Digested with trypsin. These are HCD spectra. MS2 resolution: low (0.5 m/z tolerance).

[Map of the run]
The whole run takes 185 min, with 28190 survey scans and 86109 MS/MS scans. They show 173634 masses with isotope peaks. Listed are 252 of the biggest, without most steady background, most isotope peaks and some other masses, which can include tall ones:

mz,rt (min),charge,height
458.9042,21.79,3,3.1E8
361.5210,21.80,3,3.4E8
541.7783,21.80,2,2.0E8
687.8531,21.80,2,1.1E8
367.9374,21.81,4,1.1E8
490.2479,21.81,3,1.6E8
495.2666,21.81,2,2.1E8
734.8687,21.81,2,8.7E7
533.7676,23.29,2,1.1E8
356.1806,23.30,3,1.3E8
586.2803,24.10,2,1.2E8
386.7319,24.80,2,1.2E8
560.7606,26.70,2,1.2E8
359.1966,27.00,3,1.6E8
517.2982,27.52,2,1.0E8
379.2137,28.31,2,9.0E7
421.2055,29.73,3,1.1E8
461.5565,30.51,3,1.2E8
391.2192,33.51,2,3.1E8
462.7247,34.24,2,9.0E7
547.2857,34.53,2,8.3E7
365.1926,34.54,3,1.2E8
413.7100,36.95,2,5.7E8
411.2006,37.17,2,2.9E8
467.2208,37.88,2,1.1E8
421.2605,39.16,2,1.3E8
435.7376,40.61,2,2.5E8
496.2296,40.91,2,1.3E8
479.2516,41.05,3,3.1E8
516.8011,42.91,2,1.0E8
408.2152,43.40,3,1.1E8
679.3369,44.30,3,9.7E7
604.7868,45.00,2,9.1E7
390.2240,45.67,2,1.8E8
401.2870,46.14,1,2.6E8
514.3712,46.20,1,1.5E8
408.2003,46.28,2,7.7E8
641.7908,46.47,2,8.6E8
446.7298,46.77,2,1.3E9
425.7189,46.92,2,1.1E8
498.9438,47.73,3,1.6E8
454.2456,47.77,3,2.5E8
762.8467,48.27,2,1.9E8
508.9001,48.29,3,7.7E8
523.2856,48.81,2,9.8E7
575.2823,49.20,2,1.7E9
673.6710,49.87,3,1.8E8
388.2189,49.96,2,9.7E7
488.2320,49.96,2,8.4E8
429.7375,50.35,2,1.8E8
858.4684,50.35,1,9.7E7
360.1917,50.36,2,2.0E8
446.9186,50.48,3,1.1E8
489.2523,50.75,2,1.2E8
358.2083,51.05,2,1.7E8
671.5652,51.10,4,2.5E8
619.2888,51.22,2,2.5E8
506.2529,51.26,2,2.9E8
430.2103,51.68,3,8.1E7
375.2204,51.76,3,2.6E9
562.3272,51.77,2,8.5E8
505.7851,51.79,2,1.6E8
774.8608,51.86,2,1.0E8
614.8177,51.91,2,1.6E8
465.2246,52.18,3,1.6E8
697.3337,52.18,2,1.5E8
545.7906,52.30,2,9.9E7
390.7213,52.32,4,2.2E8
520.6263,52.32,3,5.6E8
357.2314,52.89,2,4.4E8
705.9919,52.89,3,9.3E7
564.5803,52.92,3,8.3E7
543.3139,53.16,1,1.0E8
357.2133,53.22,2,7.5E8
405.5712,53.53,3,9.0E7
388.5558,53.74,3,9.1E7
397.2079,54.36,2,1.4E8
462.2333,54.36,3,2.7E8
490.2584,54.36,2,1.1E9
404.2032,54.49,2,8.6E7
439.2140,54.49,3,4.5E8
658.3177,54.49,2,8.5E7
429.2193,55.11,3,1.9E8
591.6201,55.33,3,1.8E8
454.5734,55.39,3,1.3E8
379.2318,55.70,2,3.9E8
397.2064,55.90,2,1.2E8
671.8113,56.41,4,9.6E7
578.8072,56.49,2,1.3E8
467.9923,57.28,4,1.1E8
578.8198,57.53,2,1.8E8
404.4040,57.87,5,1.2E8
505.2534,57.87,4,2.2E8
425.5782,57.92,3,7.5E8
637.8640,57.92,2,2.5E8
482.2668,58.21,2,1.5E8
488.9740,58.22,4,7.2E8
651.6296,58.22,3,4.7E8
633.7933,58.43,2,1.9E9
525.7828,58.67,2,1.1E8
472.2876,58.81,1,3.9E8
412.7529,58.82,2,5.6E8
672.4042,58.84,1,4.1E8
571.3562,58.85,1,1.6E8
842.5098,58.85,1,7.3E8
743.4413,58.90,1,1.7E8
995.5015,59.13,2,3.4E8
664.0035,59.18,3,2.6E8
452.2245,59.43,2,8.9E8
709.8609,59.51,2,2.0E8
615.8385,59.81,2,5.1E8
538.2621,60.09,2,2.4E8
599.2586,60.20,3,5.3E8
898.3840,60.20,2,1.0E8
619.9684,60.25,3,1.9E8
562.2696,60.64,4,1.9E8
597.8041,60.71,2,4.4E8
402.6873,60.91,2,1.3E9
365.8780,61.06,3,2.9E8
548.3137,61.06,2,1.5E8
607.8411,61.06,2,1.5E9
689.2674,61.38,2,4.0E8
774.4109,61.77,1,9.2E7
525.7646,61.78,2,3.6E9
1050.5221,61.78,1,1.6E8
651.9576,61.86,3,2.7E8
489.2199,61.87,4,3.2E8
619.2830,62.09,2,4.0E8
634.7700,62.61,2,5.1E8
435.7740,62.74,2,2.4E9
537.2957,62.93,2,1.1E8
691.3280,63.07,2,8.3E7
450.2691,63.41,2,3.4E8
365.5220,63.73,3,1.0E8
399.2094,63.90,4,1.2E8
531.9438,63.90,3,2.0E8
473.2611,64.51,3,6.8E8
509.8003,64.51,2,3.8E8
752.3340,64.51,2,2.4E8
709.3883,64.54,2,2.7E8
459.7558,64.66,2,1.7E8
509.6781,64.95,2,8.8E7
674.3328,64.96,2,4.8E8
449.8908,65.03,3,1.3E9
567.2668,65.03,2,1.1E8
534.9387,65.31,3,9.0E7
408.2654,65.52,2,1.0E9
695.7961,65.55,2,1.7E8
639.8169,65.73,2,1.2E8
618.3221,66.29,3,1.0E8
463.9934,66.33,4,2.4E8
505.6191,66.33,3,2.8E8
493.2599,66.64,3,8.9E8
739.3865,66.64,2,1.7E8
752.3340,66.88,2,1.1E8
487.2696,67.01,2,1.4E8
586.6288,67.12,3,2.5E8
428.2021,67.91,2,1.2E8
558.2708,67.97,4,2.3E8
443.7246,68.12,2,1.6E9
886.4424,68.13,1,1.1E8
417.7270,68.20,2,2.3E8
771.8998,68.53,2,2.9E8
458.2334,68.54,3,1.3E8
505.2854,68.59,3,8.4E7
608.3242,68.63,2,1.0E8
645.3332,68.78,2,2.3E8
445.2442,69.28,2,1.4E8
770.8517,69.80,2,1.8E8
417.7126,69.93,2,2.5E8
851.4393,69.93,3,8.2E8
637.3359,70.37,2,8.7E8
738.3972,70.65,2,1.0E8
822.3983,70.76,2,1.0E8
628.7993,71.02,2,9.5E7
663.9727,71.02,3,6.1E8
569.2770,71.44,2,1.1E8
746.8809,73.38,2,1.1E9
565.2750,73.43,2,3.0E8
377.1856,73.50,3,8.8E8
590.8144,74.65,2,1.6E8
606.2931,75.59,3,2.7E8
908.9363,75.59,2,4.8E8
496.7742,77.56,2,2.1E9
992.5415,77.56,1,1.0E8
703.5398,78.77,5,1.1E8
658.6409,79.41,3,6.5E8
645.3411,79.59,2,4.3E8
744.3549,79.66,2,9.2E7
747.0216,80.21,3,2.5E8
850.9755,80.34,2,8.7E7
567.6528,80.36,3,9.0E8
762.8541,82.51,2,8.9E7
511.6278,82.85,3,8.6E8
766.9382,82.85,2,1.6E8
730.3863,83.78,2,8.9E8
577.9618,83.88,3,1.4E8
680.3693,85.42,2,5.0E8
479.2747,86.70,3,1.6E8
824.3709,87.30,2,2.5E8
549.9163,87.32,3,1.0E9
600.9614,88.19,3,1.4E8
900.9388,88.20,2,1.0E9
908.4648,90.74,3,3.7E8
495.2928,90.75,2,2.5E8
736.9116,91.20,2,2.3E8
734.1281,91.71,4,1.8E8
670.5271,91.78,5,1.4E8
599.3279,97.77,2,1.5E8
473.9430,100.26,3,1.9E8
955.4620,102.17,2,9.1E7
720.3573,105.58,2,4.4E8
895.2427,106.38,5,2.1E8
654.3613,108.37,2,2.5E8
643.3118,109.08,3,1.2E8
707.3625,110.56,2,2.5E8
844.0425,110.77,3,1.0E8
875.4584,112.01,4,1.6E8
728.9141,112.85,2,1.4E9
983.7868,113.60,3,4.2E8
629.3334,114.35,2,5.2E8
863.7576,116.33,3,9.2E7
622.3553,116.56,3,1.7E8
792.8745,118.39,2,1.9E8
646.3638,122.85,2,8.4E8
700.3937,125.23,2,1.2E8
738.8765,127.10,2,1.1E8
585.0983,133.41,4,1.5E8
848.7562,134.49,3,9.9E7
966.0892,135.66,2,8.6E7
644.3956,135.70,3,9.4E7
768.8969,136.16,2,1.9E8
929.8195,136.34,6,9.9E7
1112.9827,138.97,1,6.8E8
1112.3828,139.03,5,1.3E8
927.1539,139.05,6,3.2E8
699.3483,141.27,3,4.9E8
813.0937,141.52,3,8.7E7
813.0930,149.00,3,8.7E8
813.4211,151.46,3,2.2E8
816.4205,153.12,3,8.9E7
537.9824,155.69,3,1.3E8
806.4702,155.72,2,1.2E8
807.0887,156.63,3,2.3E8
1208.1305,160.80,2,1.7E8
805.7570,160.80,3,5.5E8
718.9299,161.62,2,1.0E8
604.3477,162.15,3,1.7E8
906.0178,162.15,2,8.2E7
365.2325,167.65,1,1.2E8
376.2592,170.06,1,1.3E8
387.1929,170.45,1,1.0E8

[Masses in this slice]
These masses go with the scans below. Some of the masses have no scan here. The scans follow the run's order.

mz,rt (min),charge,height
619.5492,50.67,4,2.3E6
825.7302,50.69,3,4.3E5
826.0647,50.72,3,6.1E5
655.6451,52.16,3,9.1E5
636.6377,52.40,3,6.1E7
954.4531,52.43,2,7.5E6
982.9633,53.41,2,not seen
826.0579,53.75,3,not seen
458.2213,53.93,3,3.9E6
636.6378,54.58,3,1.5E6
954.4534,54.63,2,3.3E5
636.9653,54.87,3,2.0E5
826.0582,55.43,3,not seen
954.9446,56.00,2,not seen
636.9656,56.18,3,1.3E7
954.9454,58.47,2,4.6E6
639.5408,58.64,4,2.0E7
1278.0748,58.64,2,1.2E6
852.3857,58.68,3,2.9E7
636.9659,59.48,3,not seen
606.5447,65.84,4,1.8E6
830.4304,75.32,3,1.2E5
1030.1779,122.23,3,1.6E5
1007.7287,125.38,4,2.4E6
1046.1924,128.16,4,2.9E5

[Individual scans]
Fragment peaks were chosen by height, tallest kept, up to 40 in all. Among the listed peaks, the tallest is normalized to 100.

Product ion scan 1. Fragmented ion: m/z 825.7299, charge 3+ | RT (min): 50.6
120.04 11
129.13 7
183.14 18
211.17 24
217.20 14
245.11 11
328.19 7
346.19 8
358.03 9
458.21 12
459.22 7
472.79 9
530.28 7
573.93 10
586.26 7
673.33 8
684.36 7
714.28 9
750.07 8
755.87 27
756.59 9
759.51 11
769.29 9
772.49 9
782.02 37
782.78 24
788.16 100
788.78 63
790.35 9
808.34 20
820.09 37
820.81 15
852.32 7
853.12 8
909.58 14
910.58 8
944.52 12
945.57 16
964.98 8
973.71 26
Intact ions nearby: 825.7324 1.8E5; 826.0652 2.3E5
Best hit: LPFTAGANGEQKDSDTEKQGPER
Confidence: 99%
Fragment assignments: 458.21 [y4+]; 586.26 [y5+]; 714.28 [y6+]; 944.52 [y8+]; 472.79 [y8++]; 573.93 [y10++]; 759.51 [y13++]; 852.32 [y15++]; 909.58 [y16++]; 973.71 [y18++]; 755.87 [y21+++]; 788.16 [y22+++]; 211.17 [b2+]; 530.28 [b5+]; 772.49 [b8+]; 945.57 [b18++]; 183.14 [a2+]; 358.03 [b3+ or y6++]; 808.34 [b16-NH3++ or b16-H2O++]; 820.09 [precursor-H2O+++]; 120.04 [imm(F)]

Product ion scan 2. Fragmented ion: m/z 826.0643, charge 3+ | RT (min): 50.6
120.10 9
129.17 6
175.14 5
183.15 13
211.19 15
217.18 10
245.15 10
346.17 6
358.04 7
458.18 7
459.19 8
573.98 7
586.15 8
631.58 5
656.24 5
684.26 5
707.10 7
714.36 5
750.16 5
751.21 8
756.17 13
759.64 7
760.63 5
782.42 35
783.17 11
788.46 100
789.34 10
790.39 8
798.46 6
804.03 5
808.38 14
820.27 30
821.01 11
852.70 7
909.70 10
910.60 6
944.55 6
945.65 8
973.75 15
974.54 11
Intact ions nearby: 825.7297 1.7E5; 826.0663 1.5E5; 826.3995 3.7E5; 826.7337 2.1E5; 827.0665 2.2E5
Best hit: LPFTAGANGEQKDSDTEKQGPER with an M+1 precursor
Confidence: 95%
Fragment assignments: 175.14 [y1+]; 458.18 [y4+]; 586.15 [y5+]; 714.36 [y6+]; 944.55 [y8+]; 573.98 [y10++]; 631.58 [y11++]; 759.64 [y13++]; 909.70 [y16++]; 973.75 [y18++]; 788.46 [y22+++]; 211.19 [b2+]; 459.19 [b4+]; 656.24 [b13-H2O++]; 183.15 [a2+]; 782.42 [y22-H2O+++ or y22-NH3+++]; 120.10 [imm(F)]

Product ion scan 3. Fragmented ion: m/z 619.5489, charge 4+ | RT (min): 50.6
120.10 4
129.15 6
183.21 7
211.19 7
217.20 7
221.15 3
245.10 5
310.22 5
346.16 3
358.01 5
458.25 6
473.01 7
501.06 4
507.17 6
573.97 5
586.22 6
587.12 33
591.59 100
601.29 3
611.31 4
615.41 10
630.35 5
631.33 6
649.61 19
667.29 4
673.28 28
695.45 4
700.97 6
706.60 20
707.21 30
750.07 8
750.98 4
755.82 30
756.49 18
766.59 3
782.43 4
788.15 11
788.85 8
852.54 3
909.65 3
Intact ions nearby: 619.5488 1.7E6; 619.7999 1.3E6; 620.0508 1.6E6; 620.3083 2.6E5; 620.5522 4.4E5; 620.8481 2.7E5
The same neutral mass as scan 1, at another charge and at about the same time. Shared peaks include that scan's b2+, y4+, y5+, y10++, y15++, y16++, y21+++ and y22+++.
Best hit: LPFTAGANGEQKDSDTEKQGPER
Confidence: 99%
Fragment assignments: 458.25 [y4+]; 586.22 [y5+]; 573.97 [y10++]; 631.33 [y11++]; 695.45 [y12++]; 852.54 [y15++]; 909.65 [y16++]; 649.61 [y18+++]; 706.60 [y20+++]; 755.82 [y21+++]; 788.15 [y22+++]; 211.19 [b2+]; 587.12 [b6+]; 766.59 [b15++]; 183.21 [a2+]; 673.28 [y19+++ or b19+++]; 615.41 [precursor-H2O++++]; 120.10 [imm(F)]

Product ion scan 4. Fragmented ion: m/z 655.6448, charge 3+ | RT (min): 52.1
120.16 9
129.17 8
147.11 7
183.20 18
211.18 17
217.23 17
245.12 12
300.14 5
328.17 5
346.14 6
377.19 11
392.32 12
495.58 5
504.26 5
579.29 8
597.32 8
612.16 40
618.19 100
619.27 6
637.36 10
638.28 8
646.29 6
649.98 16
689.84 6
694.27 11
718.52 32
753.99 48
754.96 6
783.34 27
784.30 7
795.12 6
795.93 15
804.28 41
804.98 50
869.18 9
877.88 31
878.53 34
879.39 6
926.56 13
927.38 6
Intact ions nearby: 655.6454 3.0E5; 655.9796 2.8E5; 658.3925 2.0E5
Compared with scan 3, this peptide measures about 510.25 Da lighter. Recurring here: scan 3's b2+. Moved by the same mass, divided by the ion's charge: scan 3's y15++ to 597.32 (y10++ here), y22+++ to 618.19 (y17+++ here).
Best hit: LPFTAGANGEQK[Carbamidomethyl]DSDTEK
Confidence: 70%
Fragment assignments: 147.11 [y1+]; 377.19 [y3+]; 579.29 [y5+]; 694.27 [y6+]; 504.26 [y8++]; 597.32 [y10++]; 689.84 [y12++]; 718.52 [y13++]; 753.99 [y14++]; 804.28 [y15++]; 877.88 [y16++]; 926.56 [y17++]; 618.19 [y17+++]; 211.18 [b2+]; 795.12 [b15++]; 129.17 [y1-H2O+]; 869.18 [y16-H2O++]; 183.20 [a2+]; 649.98 [precursor-H2O+++]; 120.16 [imm(F)]

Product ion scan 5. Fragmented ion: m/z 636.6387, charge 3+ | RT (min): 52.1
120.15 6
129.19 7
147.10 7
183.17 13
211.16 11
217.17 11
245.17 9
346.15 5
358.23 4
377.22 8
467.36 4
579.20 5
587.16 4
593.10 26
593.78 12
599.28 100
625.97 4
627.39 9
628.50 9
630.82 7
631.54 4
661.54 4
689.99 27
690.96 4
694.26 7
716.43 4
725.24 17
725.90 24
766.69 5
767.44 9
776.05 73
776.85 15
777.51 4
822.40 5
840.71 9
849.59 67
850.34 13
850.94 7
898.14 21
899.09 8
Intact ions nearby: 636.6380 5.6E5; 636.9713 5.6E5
Against scan 3, this peptide measures about 567.27 Da lighter. Shared peaks include that scan's b2+ and b6+. Moved by the same mass, divided by the ion's charge: that scan's y16++ to 625.97 (y11++ here).
Best hit: LPFTAGANGEQKDSDTEK
Confidence: 99%
Fragment assignments: 147.10 [y1+]; 377.22 [y3+]; 579.20 [y5+]; 694.26 [y6+]; 822.40 [y7+]; 625.97 [y11++]; 661.54 [y12++]; 689.99 [y13++]; 725.24 [y14++]; 776.05 [y15++]; 849.59 [y16++]; 898.14 [y17++]; 211.16 [b2+]; 358.23 [b3+]; 587.16 [b6+]; 129.19 [y1-H2O+]; 716.43 [y14-H2O++]; 593.10 [y17-H2O+++]; 183.17 [a2+]; 630.82 [precursor-H2O+++]; 120.15 [imm(F)]

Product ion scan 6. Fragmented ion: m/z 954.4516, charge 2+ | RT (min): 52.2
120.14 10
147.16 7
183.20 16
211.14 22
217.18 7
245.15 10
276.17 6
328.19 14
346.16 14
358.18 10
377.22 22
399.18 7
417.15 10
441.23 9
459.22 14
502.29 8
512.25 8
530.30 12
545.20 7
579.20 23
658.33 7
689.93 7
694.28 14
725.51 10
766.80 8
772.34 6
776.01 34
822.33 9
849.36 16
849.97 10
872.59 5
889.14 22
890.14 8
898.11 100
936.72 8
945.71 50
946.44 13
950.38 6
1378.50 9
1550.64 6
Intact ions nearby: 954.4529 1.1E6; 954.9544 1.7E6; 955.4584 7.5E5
Same neutral mass as scan 5, at another charge and at about the same time. Recurring here: that scan's y5+, y6+, y7+, y13++, y14++, y15++, y16++ and y17++.
Best hit: LPFTAGANGEQKDSDTEK
Confidence: 99%
Fragment assignments: 147.16 [y1+]; 276.17 [y2+]; 377.22 [y3+]; 579.20 [y5+]; 694.28 [y6+]; 822.33 [y7+]; 950.38 [y8+]; 1378.50 [y13+]; 689.93 [y13++]; 725.51 [y14++]; 1550.64 [y15+]; 776.01 [y15++]; 849.36 [y16++]; 898.11 [y17++]; 211.14 [b2+]; 358.18 [b3+]; 459.22 [b4+]; 530.30 [b5+]; 658.33 [b7+]; 772.34 [b8+]; 889.14 [y17-H2O++]; 441.23 [b4-H2O+]; 512.25 [b5-H2O+]; 183.20 [a2+]; 502.29 [a5+]; 945.71 [precursor-H2O++]; 946.44 [precursor-NH3++]; 120.14 [imm(F)]

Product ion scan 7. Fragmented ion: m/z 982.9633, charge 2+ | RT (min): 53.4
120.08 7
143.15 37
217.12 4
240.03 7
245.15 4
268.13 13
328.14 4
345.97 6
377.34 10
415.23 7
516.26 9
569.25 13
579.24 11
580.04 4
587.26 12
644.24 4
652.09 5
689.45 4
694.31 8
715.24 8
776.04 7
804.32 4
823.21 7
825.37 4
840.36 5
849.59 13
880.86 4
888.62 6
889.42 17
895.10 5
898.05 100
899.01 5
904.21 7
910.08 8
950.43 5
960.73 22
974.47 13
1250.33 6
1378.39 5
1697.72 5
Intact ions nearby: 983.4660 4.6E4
Against scan 5, the neutral mass is about 57.02 Da heavier. The peaks in common include scan 5's y3+, y5+, y6+, y15++, y16++ and y17++. Shifted by that mass: scan 5's b2+ to 268.13, b3+ to 415.23, b6+ to 644.24.
Best hit: [Carbamidomethyl]-LPFTAGANGEQKDSDTEK
Confidence: 85%
Fragment assignments: 377.34 [y3+]; 579.24 [y5+]; 694.31 [y6+]; 950.43 [y8+]; 776.04 [y15++]; 1697.72 [y16+]; 849.59 [y16++]; 898.05 [y17++]; 268.13 [b2+]; 415.23 [b3+]; 516.26 [b4+]; 587.26 [b5+]; 644.24 [b6+]; 715.24 [b7+]; 910.08 [b17++]; 804.32 [y7-H2O+]; 840.36 [y16-H2O++]; 569.25 [b5-H2O+]; 143.15 [a1+]; 240.03 [a2+]; 120.08 [imm(F)]

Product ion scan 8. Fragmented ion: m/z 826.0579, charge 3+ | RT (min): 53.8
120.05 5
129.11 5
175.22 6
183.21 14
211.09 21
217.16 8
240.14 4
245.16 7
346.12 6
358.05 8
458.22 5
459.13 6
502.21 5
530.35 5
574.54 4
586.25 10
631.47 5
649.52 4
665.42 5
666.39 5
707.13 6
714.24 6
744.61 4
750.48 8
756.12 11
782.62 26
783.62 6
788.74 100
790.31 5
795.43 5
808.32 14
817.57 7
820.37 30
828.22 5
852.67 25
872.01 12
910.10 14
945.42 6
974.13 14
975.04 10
Compared with scan 1, this peptide measures about 0.98 Da heavier. Shared peaks include scan 1's b2+, y4+, y5+, y6+, y15++ and y18++.
Best hit: LPFTAGAN[Deamidated]GEQKDSDTEKQGPER
Confidence: 70%
Competing matches: LPFTAGANGEQ[Deamidated]KDSDTEKQGPER (5%)
Localization is not certain.
Fragment assignments (first sequence): 175.22 [y1+]; 458.22 [y4+]; 586.25 [y5+]; 714.24 [y6+]; 631.47 [y11++]; 852.67 [y15++]; 910.10 [y16++]; 945.42 [y17++]; 974.13 [y18++]; 707.13 [y20+++]; 788.74 [y22+++]; 211.09 [b2+]; 358.05 [b3+]; 459.13 [b4+]; 817.57 [b16++]; 808.32 [b16-H2O++]; 183.21 [a2+]; 502.21 [a5+]; 756.12 [y21+++ or b8-NH3+]; 782.62 [y22-H2O+++ or y22-NH3+++]; 820.37 [precursor-H2O+++]; 120.05 [imm(F)]

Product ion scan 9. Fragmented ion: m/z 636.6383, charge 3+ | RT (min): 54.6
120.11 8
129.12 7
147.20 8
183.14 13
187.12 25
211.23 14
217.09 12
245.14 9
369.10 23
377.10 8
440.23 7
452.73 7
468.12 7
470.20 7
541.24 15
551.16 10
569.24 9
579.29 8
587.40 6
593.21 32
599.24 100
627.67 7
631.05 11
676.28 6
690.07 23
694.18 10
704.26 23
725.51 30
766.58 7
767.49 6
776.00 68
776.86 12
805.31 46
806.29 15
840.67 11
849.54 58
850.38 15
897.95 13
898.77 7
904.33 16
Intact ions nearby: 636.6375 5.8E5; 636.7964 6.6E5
The same precursor as scan 5, but 2 min later. The peaks in common include that scan's y3+, y5+, y6+, y13++, y14++, y15++, y16++ and y17++.
Best hit: LPFTAGANGEQKDSDTEK
Confidence: 99%
Fragment assignments: 147.20 [y1+]; 377.10 [y3+]; 579.29 [y5+]; 694.18 [y6+]; 690.07 [y13++]; 725.51 [y14++]; 776.00 [y15++]; 849.54 [y16++]; 897.95 [y17++]; 599.24 [y17+++]; 211.23 [b2+]; 587.40 [b6+]; 766.58 [b15++]; 129.12 [y1-H2O+]; 676.28 [y6-H2O+]; 805.31 [y7-NH3+]; 183.14 [a2+]; 569.24 [b6-H2O+ or y10++]; 631.05 [precursor-H2O+++]; 120.11 [imm(F)]; 806.29 [y7-NH3+ M+1]

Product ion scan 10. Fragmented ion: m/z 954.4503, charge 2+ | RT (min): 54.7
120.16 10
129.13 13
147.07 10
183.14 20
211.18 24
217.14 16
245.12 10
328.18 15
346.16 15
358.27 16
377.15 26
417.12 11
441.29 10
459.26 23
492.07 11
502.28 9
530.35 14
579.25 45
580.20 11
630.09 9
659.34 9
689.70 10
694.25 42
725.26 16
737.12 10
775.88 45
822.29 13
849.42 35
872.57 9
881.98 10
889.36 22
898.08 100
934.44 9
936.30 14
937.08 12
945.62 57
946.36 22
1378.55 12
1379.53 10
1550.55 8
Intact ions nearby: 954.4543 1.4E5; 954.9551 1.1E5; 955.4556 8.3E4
Same precursor as scan 6, but 2 min later. Recurring here: that scan's y7+, y13+, y13++, y14++, y15+, y15++, y16++ and y17++.
Best hit: LPFTAGANGEQKDSDTEK
Confidence: 99%
Fragment assignments: 147.07 [y1+]; 377.15 [y3+]; 579.25 [y5+]; 694.25 [y6+]; 822.29 [y7+]; 1378.55 [y13+]; 689.70 [y13++]; 725.26 [y14++]; 1550.55 [y15+]; 775.88 [y15++]; 849.42 [y16++]; 898.08 [y17++]; 211.18 [b2+]; 358.27 [b3+]; 459.26 [b4+]; 530.35 [b5+]; 129.13 [y1-H2O+]; 441.29 [b4-H2O+]; 183.14 [a2+]; 502.28 [a5+]; 945.62 [precursor-H2O++]; 120.16 [imm(F)]; 580.20 [y5+ M+1]; 1379.53 [y13+ M+1]

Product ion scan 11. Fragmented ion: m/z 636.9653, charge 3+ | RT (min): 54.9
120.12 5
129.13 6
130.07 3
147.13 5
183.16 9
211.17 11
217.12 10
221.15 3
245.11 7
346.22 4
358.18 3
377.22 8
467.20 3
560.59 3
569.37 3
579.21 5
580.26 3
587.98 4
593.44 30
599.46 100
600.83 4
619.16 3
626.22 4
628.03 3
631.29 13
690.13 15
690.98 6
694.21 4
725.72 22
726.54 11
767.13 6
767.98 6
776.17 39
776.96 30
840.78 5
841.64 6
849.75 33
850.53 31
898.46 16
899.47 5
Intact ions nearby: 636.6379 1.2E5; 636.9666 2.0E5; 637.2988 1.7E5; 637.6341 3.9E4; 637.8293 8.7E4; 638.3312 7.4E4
Compared with scan 5, this peptide measures about 0.98 Da heavier. Shared peaks include that scan's y5+, y6+, y11++, y13++, y14++, y15++, y16++ and y17++.
Best hit: LPFTAGAN[Deamidated]GEQKDSDTEK
Confidence: 70%
Competing matches: LPFTAGANGEQ[Deamidated]KDSDTEK (25%)
Localization is not certain.
Fragment assignments (first sequence): 147.13 [y1+]; 377.22 [y3+]; 579.21 [y5+]; 694.21 [y6+]; 626.22 [y11++]; 690.13 [y13++]; 725.72 [y14++]; 776.17 [y15++]; 849.75 [y16++]; 898.46 [y17++]; 211.17 [b2+]; 358.18 [b3+]; 129.13 [y1-H2O+]; 183.16 [a2+]; 599.46 [y17+++ or b12-H2O++]; 631.29 [precursor-H2O+++]; 120.12 [imm(F)]

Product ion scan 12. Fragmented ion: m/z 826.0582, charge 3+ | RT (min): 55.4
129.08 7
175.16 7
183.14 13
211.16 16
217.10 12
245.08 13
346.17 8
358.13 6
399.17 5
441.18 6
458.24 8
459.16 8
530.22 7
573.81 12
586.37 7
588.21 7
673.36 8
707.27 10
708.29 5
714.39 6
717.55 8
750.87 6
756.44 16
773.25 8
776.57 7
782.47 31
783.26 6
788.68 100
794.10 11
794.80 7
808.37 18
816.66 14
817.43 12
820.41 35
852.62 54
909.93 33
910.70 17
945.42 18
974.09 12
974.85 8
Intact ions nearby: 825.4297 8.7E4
Relative to scan 1, this peptide measures about 0.98 Da heavier. The peaks in common include scan 1's b5+, y4+, y5+, y6+, y10++, y15++, y16++ and y18++.
Best hit: LPFTAGAN[Deamidated]GEQKDSDTEKQGPER
Confidence: 95%
Fragment assignments: 175.16 [y1+]; 458.24 [y4+]; 586.37 [y5+]; 714.39 [y6+]; 573.81 [y10++]; 852.62 [y15++]; 909.93 [y16++]; 945.42 [y17++]; 974.09 [y18++]; 673.36 [y19+++]; 707.27 [y20+++]; 788.68 [y22+++]; 211.16 [b2+]; 358.13 [b3+]; 530.22 [b5+]; 773.25 [b8+]; 782.47 [y22-H2O+++]; 808.37 [b16-H2O++]; 183.14 [a2+]; 756.44 [b8-NH3+ or y21+++]; 820.41 [precursor-H2O+++]

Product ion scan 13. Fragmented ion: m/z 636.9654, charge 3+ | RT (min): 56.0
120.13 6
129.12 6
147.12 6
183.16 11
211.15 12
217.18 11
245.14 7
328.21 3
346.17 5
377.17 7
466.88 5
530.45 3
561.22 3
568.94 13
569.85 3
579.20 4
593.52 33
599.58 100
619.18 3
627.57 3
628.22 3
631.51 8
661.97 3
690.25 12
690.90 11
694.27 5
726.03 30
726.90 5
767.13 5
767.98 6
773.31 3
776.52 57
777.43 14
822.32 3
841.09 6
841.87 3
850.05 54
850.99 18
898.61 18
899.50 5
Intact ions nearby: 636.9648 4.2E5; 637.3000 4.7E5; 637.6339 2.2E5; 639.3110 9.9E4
Against scan 5, this peptide measures about 0.98 Da heavier. The peaks in common include that scan's y5+, y6+, y7+, y12++, y13++, y15++, y16++ and y17++.
Best hit: LPFTAGAN[Deamidated]GEQKDSDTEK
Confidence: 95%
Fragment assignments: 147.12 [y1+]; 377.17 [y3+]; 579.20 [y5+]; 694.27 [y6+]; 822.32 [y7+]; 568.94 [y10++]; 661.97 [y12++]; 690.25 [y13++]; 726.03 [y14++]; 776.52 [y15++]; 850.05 [y16++]; 898.61 [y17++]; 211.15 [b2+]; 530.45 [b5+]; 773.31 [b8+]; 129.12 [y1-H2O+]; 593.52 [y17-H2O+++]; 183.16 [a2+]; 599.58 [y17+++ or b12-H2O++]; 120.13 [imm(F)]

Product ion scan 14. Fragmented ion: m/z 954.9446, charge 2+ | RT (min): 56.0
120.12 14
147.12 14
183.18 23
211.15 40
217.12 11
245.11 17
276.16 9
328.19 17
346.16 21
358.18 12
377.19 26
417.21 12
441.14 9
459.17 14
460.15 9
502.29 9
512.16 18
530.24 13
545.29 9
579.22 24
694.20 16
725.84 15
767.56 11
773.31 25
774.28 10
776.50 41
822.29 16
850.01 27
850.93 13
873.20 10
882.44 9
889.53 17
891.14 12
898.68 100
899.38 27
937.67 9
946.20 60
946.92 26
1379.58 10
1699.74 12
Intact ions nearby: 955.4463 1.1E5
Same neutral mass as scan 13, at another charge and at about the same time. Recurring here: that scan's y3+, y5+, y6+, y7+, y14++, y15++, y16++ and y17++.
Best hit: LPFTAGAN[Deamidated]GEQKDSDTEK
Confidence: 90%
Fragment assignments: 147.12 [y1+]; 276.16 [y2+]; 377.19 [y3+]; 579.22 [y5+]; 694.20 [y6+]; 822.29 [y7+]; 1379.58 [y13+]; 725.84 [y14++]; 776.50 [y15++]; 850.01 [y16++]; 898.68 [y17++]; 211.15 [b2+]; 358.18 [b3+]; 459.17 [b4+]; 530.24 [b5+]; 773.31 [b8+]; 889.53 [y17-H2O++]; 441.14 [b4-H2O+]; 512.16 [b5-H2O+]; 183.18 [a2+]; 502.29 [a5+]; 946.20 [precursor-H2O++]; 946.92 [precursor-NH3++]; 120.12 [imm(F)]; 774.28 [b8+ M+1]

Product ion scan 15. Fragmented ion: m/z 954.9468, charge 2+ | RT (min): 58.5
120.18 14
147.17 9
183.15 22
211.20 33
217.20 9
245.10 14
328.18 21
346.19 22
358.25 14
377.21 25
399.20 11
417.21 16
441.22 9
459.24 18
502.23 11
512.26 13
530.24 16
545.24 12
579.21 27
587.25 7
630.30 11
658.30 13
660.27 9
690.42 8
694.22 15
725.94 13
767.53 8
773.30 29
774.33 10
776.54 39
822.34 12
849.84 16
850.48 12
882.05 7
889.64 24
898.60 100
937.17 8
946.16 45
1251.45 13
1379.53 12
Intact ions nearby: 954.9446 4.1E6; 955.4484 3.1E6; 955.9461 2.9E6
The same precursor as scan 14, but 2 min later. Shared peaks include scan 14's y5+, y6+, y7+, y13+, y14++, y15++, y16++ and y17++.
Best hit: LPFTAGAN[Deamidated]GEQKDSDTEK
Confidence: 85%
Competing matches: LPFTAGANGEQ[Deamidated]KDSDTEK (10%)
Localization is not certain.
Fragment assignments (first sequence): 147.17 [y1+]; 377.21 [y3+]; 579.21 [y5+]; 694.22 [y6+]; 822.34 [y7+]; 1251.45 [y11+]; 1379.53 [y13+]; 690.42 [y13++]; 725.94 [y14++]; 776.54 [y15++]; 849.84 [y16++]; 898.60 [y17++]; 211.20 [b2+]; 358.25 [b3+]; 459.24 [b4+]; 530.24 [b5+]; 587.25 [b6+]; 658.30 [b7+]; 773.30 [b8+]; 882.05 [b17++]; 441.22 [b4-H2O+]; 512.26 [b5-H2O+]; 183.15 [a2+]; 502.23 [a5+]; 630.30 [a7+]; 946.16 [precursor-H2O++]; 120.18 [imm(F)]; 774.33 [b8+ M+1]

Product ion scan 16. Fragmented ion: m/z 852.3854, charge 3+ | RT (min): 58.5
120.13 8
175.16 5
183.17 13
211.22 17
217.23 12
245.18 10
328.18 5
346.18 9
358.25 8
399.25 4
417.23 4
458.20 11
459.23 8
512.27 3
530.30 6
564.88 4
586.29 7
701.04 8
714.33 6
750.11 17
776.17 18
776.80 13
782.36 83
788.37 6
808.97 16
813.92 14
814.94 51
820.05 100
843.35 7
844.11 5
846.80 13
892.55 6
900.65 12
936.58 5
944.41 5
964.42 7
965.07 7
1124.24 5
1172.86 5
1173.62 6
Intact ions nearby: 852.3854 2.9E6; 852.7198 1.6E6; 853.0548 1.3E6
Compared with scan 1, the neutral mass is about 79.97 Da heavier. Recurring here: that scan's b2+, b5+, y4+, y5+, y6+ and y8+. Moved by the same mass, divided by the ion's charge: scan 1's y15++ to 892.55.
Best hit: LPFTAGANGEQKDS[Phospho]DTEKQGPER
Confidence: 90%
Fragment assignments: 175.16 [y1+]; 458.20 [y4+]; 586.29 [y5+]; 714.33 [y6+]; 944.41 [y8+]; 892.55 [y15++]; 211.22 [b2+]; 358.25 [b3+]; 530.30 [b5+]; 564.88 [y10-H3PO4++]; 900.65 [y16-H3PO4++]; 964.42 [y18-H3PO4++]; 1124.24 [y21-H3PO4++]; 512.27 [b5-H2O+]; 936.58 [b18-H3PO4++]; 183.17 [a2+]; 782.36 [y21+++ or y22-H3PO4+++]; 808.97 [y22-H2O+++ or y22-NH3+++]; 814.94 [y22+++ or y14-H3PO4++]; 820.05 [precursor-H3PO4+++]; 846.80 [precursor-H2O+++]; 120.13 [imm(F)]

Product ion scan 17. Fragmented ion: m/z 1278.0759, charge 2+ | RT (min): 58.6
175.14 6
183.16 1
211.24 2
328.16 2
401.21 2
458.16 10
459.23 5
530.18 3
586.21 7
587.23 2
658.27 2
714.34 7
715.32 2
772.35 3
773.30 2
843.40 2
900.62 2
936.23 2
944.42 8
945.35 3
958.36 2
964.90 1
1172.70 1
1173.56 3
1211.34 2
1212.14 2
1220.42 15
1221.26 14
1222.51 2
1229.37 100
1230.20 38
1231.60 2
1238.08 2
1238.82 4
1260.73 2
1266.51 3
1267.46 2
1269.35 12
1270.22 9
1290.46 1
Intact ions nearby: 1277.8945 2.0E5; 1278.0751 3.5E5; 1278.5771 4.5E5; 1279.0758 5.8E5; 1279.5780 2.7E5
Same neutral mass as scan 16, in a different charge state and at about the same time. The peaks in common include scan 16's b5+, y1+, y4+, y5+, y6+ and y8+.
Best hit: LPFTAGANGEQKDS[Phospho]DTEKQGPER
Confidence: 90%
Fragment assignments: 175.14 [y1+]; 401.21 [y3+]; 458.16 [y4+]; 586.21 [y5+]; 714.34 [y6+]; 843.40 [y7+]; 944.42 [y8+]; 459.23 [b4+]; 530.18 [b5+]; 658.27 [b7+]; 772.35 [b8+]; 958.36 [b10+]; 183.16 [a2+]; 1229.37 [precursor-H3PO4++]; 1269.35 [precursor-H2O++]; 715.32 [y6+ M+1]; 773.30 [b8+ M+1]; 945.35 [y8+ M+1]

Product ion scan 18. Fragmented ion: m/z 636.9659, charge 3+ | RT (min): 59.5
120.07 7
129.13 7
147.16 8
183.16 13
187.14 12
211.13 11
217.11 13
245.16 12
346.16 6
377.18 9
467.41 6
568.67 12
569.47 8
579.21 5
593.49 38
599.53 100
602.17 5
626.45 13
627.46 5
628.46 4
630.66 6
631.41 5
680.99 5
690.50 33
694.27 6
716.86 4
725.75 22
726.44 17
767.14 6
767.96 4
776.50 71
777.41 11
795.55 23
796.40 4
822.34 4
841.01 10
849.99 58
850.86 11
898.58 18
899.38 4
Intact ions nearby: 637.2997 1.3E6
Same neutral mass as scan 14, at another charge, but 3 min later. Shared peaks include scan 14's y3+, y5+, y6+, y7+, y14++, y15++, y16++ and y17++.
Best hit: LPFTAGAN[Deamidated]GEQKDSDTEK
Confidence: 95%
Fragment assignments: 147.16 [y1+]; 377.18 [y3+]; 579.21 [y5+]; 694.27 [y6+]; 822.34 [y7+]; 568.67 [y10++]; 626.45 [y11++]; 690.50 [y13++]; 725.75 [y14++]; 776.50 [y15++]; 849.99 [y16++]; 898.58 [y17++]; 211.13 [b2+]; 129.13 [y1-H2O+]; 716.86 [y14-H2O++]; 841.01 [y16-H2O++]; 593.49 [y17-H2O+++]; 183.16 [a2+]; 599.53 [y17+++ or b12-H2O++]; 120.07 [imm(F)]

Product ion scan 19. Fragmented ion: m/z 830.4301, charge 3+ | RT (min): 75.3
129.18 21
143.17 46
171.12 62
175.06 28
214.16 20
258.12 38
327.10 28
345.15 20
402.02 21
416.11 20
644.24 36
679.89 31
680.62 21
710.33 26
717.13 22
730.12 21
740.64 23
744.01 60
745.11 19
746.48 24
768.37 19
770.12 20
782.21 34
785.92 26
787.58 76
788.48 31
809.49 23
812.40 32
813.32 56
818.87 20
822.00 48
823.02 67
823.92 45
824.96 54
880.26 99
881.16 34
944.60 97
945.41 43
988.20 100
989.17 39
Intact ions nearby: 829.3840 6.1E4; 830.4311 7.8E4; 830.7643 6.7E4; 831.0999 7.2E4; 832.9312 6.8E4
Best hit: VASSGLSENASQAPARPLSTNLYR
Confidence: 99%
Fragment assignments: 175.06 [y1+]; 679.89 [y12++]; 744.01 [y13++]; 787.58 [y14++]; 823.02 [y15++]; 880.26 [y16++]; 944.60 [y17++]; 988.20 [y18++]; 171.12 [b2+]; 258.12 [b3+]; 345.15 [b4+]; 402.02 [b5+]; 812.40 [b17++]; 327.10 [b4-H2O+]; 143.17 [a2+]

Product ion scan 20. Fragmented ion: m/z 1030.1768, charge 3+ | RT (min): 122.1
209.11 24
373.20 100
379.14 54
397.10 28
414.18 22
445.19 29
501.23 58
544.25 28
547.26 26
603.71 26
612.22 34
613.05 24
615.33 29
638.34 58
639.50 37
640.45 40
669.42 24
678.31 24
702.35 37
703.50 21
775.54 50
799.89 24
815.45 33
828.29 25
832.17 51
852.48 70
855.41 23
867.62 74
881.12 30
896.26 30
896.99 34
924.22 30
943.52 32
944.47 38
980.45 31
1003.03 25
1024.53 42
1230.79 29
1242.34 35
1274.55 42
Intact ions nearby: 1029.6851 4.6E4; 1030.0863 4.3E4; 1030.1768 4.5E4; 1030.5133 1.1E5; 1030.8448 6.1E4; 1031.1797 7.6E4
Best hit: QPSTQSDTYSM[Oxidation]LALGNVWLQTLHQPTR
Confidence: 99%
Fragment assignments: 373.20 [y3+]; 501.23 [y4+]; 638.34 [y5+]; 852.48 [y7+]; 980.45 [y8+]; 547.26 [y9++]; 640.45 [y10++]; 775.54 [y13++]; 832.17 [y14++]; 867.62 [y15++]; 924.22 [y16++]; 1230.79 [y21++]; 1274.55 [y22++]; 414.18 [b4+]; 1242.34 [b11+]; 678.31 [b12++]; 209.11 [b2-NH3+]; 397.10 [b4-NH3+]; 612.22 [b6-NH3+]; 828.29 [b8-NH3+]; 1024.53 [precursor-H2O+++]

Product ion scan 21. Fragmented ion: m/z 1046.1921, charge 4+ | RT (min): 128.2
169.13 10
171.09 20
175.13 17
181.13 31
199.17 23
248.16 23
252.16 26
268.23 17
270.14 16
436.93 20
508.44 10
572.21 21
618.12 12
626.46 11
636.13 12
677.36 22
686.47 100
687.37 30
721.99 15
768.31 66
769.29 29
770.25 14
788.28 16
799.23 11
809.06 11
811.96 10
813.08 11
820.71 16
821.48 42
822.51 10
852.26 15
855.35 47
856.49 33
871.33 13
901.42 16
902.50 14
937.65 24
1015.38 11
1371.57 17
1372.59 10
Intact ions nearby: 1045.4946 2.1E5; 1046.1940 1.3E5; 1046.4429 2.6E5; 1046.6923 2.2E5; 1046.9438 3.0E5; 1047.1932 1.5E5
Best hit: SC[Carbamidomethyl]SADDYADLVFDC[Carbamidomethyl]ADSQHSTPVPTAPTSAC[Carbamidomethyl]SPSFFDR
Confidence: 90%
Fragment assignments: 175.13 [y1+]; 768.31 [y6+]; 855.35 [y7+]; 1015.38 [y8+]; 508.44 [y8++]; 1371.57 [y12+]; 686.47 [y12++]; 248.16 [b2+]; 636.13 [b6+]; 799.23 [b7+]; 618.12 [b6-H2O+]; 852.26 [b8-H2O+]; 769.29 [y6+ M+1]; 856.49 [y7+ M+1]; 1372.59 [y12+ M+1]

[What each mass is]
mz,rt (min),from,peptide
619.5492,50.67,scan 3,LPFTAGANGEQKDSDTEKQGPER
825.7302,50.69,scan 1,LPFTAGANGEQKDSDTEKQGPER
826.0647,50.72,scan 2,LPFTAGANGEQKDSDTEKQGPER with an M+1 precursor
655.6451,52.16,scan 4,LPFTAGANGEQK[Carbamidomethyl]DSDTEK (uncertain)
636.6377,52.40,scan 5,LPFTAGANGEQKDSDTEK
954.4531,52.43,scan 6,LPFTAGANGEQKDSDTEK
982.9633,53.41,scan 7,[Carbamidomethyl]-LPFTAGANGEQKDSDTEK
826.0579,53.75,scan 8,LPFTAGAN[Deamidated]GEQKDSDTEKQGPER (uncertain)
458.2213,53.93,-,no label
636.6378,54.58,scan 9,LPFTAGANGEQKDSDTEK
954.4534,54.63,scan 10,LPFTAGANGEQKDSDTEK
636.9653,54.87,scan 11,LPFTAGAN[Deamidated]GEQKDSDTEK (site uncertain)
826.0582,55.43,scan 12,LPFTAGAN[Deamidated]GEQKDSDTEKQGPER
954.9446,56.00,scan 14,LPFTAGAN[Deamidated]GEQKDSDTEK
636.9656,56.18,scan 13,LPFTAGAN[Deamidated]GEQKDSDTEK
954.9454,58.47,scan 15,LPFTAGAN[Deamidated]GEQKDSDTEK (site uncertain)
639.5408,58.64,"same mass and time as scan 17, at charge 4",LPFTAGANGEQKDS[Phospho]DTEKQGPER
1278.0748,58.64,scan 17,LPFTAGANGEQKDS[Phospho]DTEKQGPER
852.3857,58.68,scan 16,LPFTAGANGEQKDS[Phospho]DTEKQGPER
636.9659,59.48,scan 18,LPFTAGAN[Deamidated]GEQKDSDTEK
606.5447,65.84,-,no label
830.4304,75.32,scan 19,VASSGLSENASQAPARPLSTNLYR
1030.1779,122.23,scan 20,QPSTQSDTYSM[Oxidation]LALGNVWLQTLHQPTR
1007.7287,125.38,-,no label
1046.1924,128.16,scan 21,SC[Carbamidomethyl]SADDYADLVFDC[Carbamidomethyl]ADSQHSTPVPTAPTSAC[Carbamidomethyl]SPSFFDR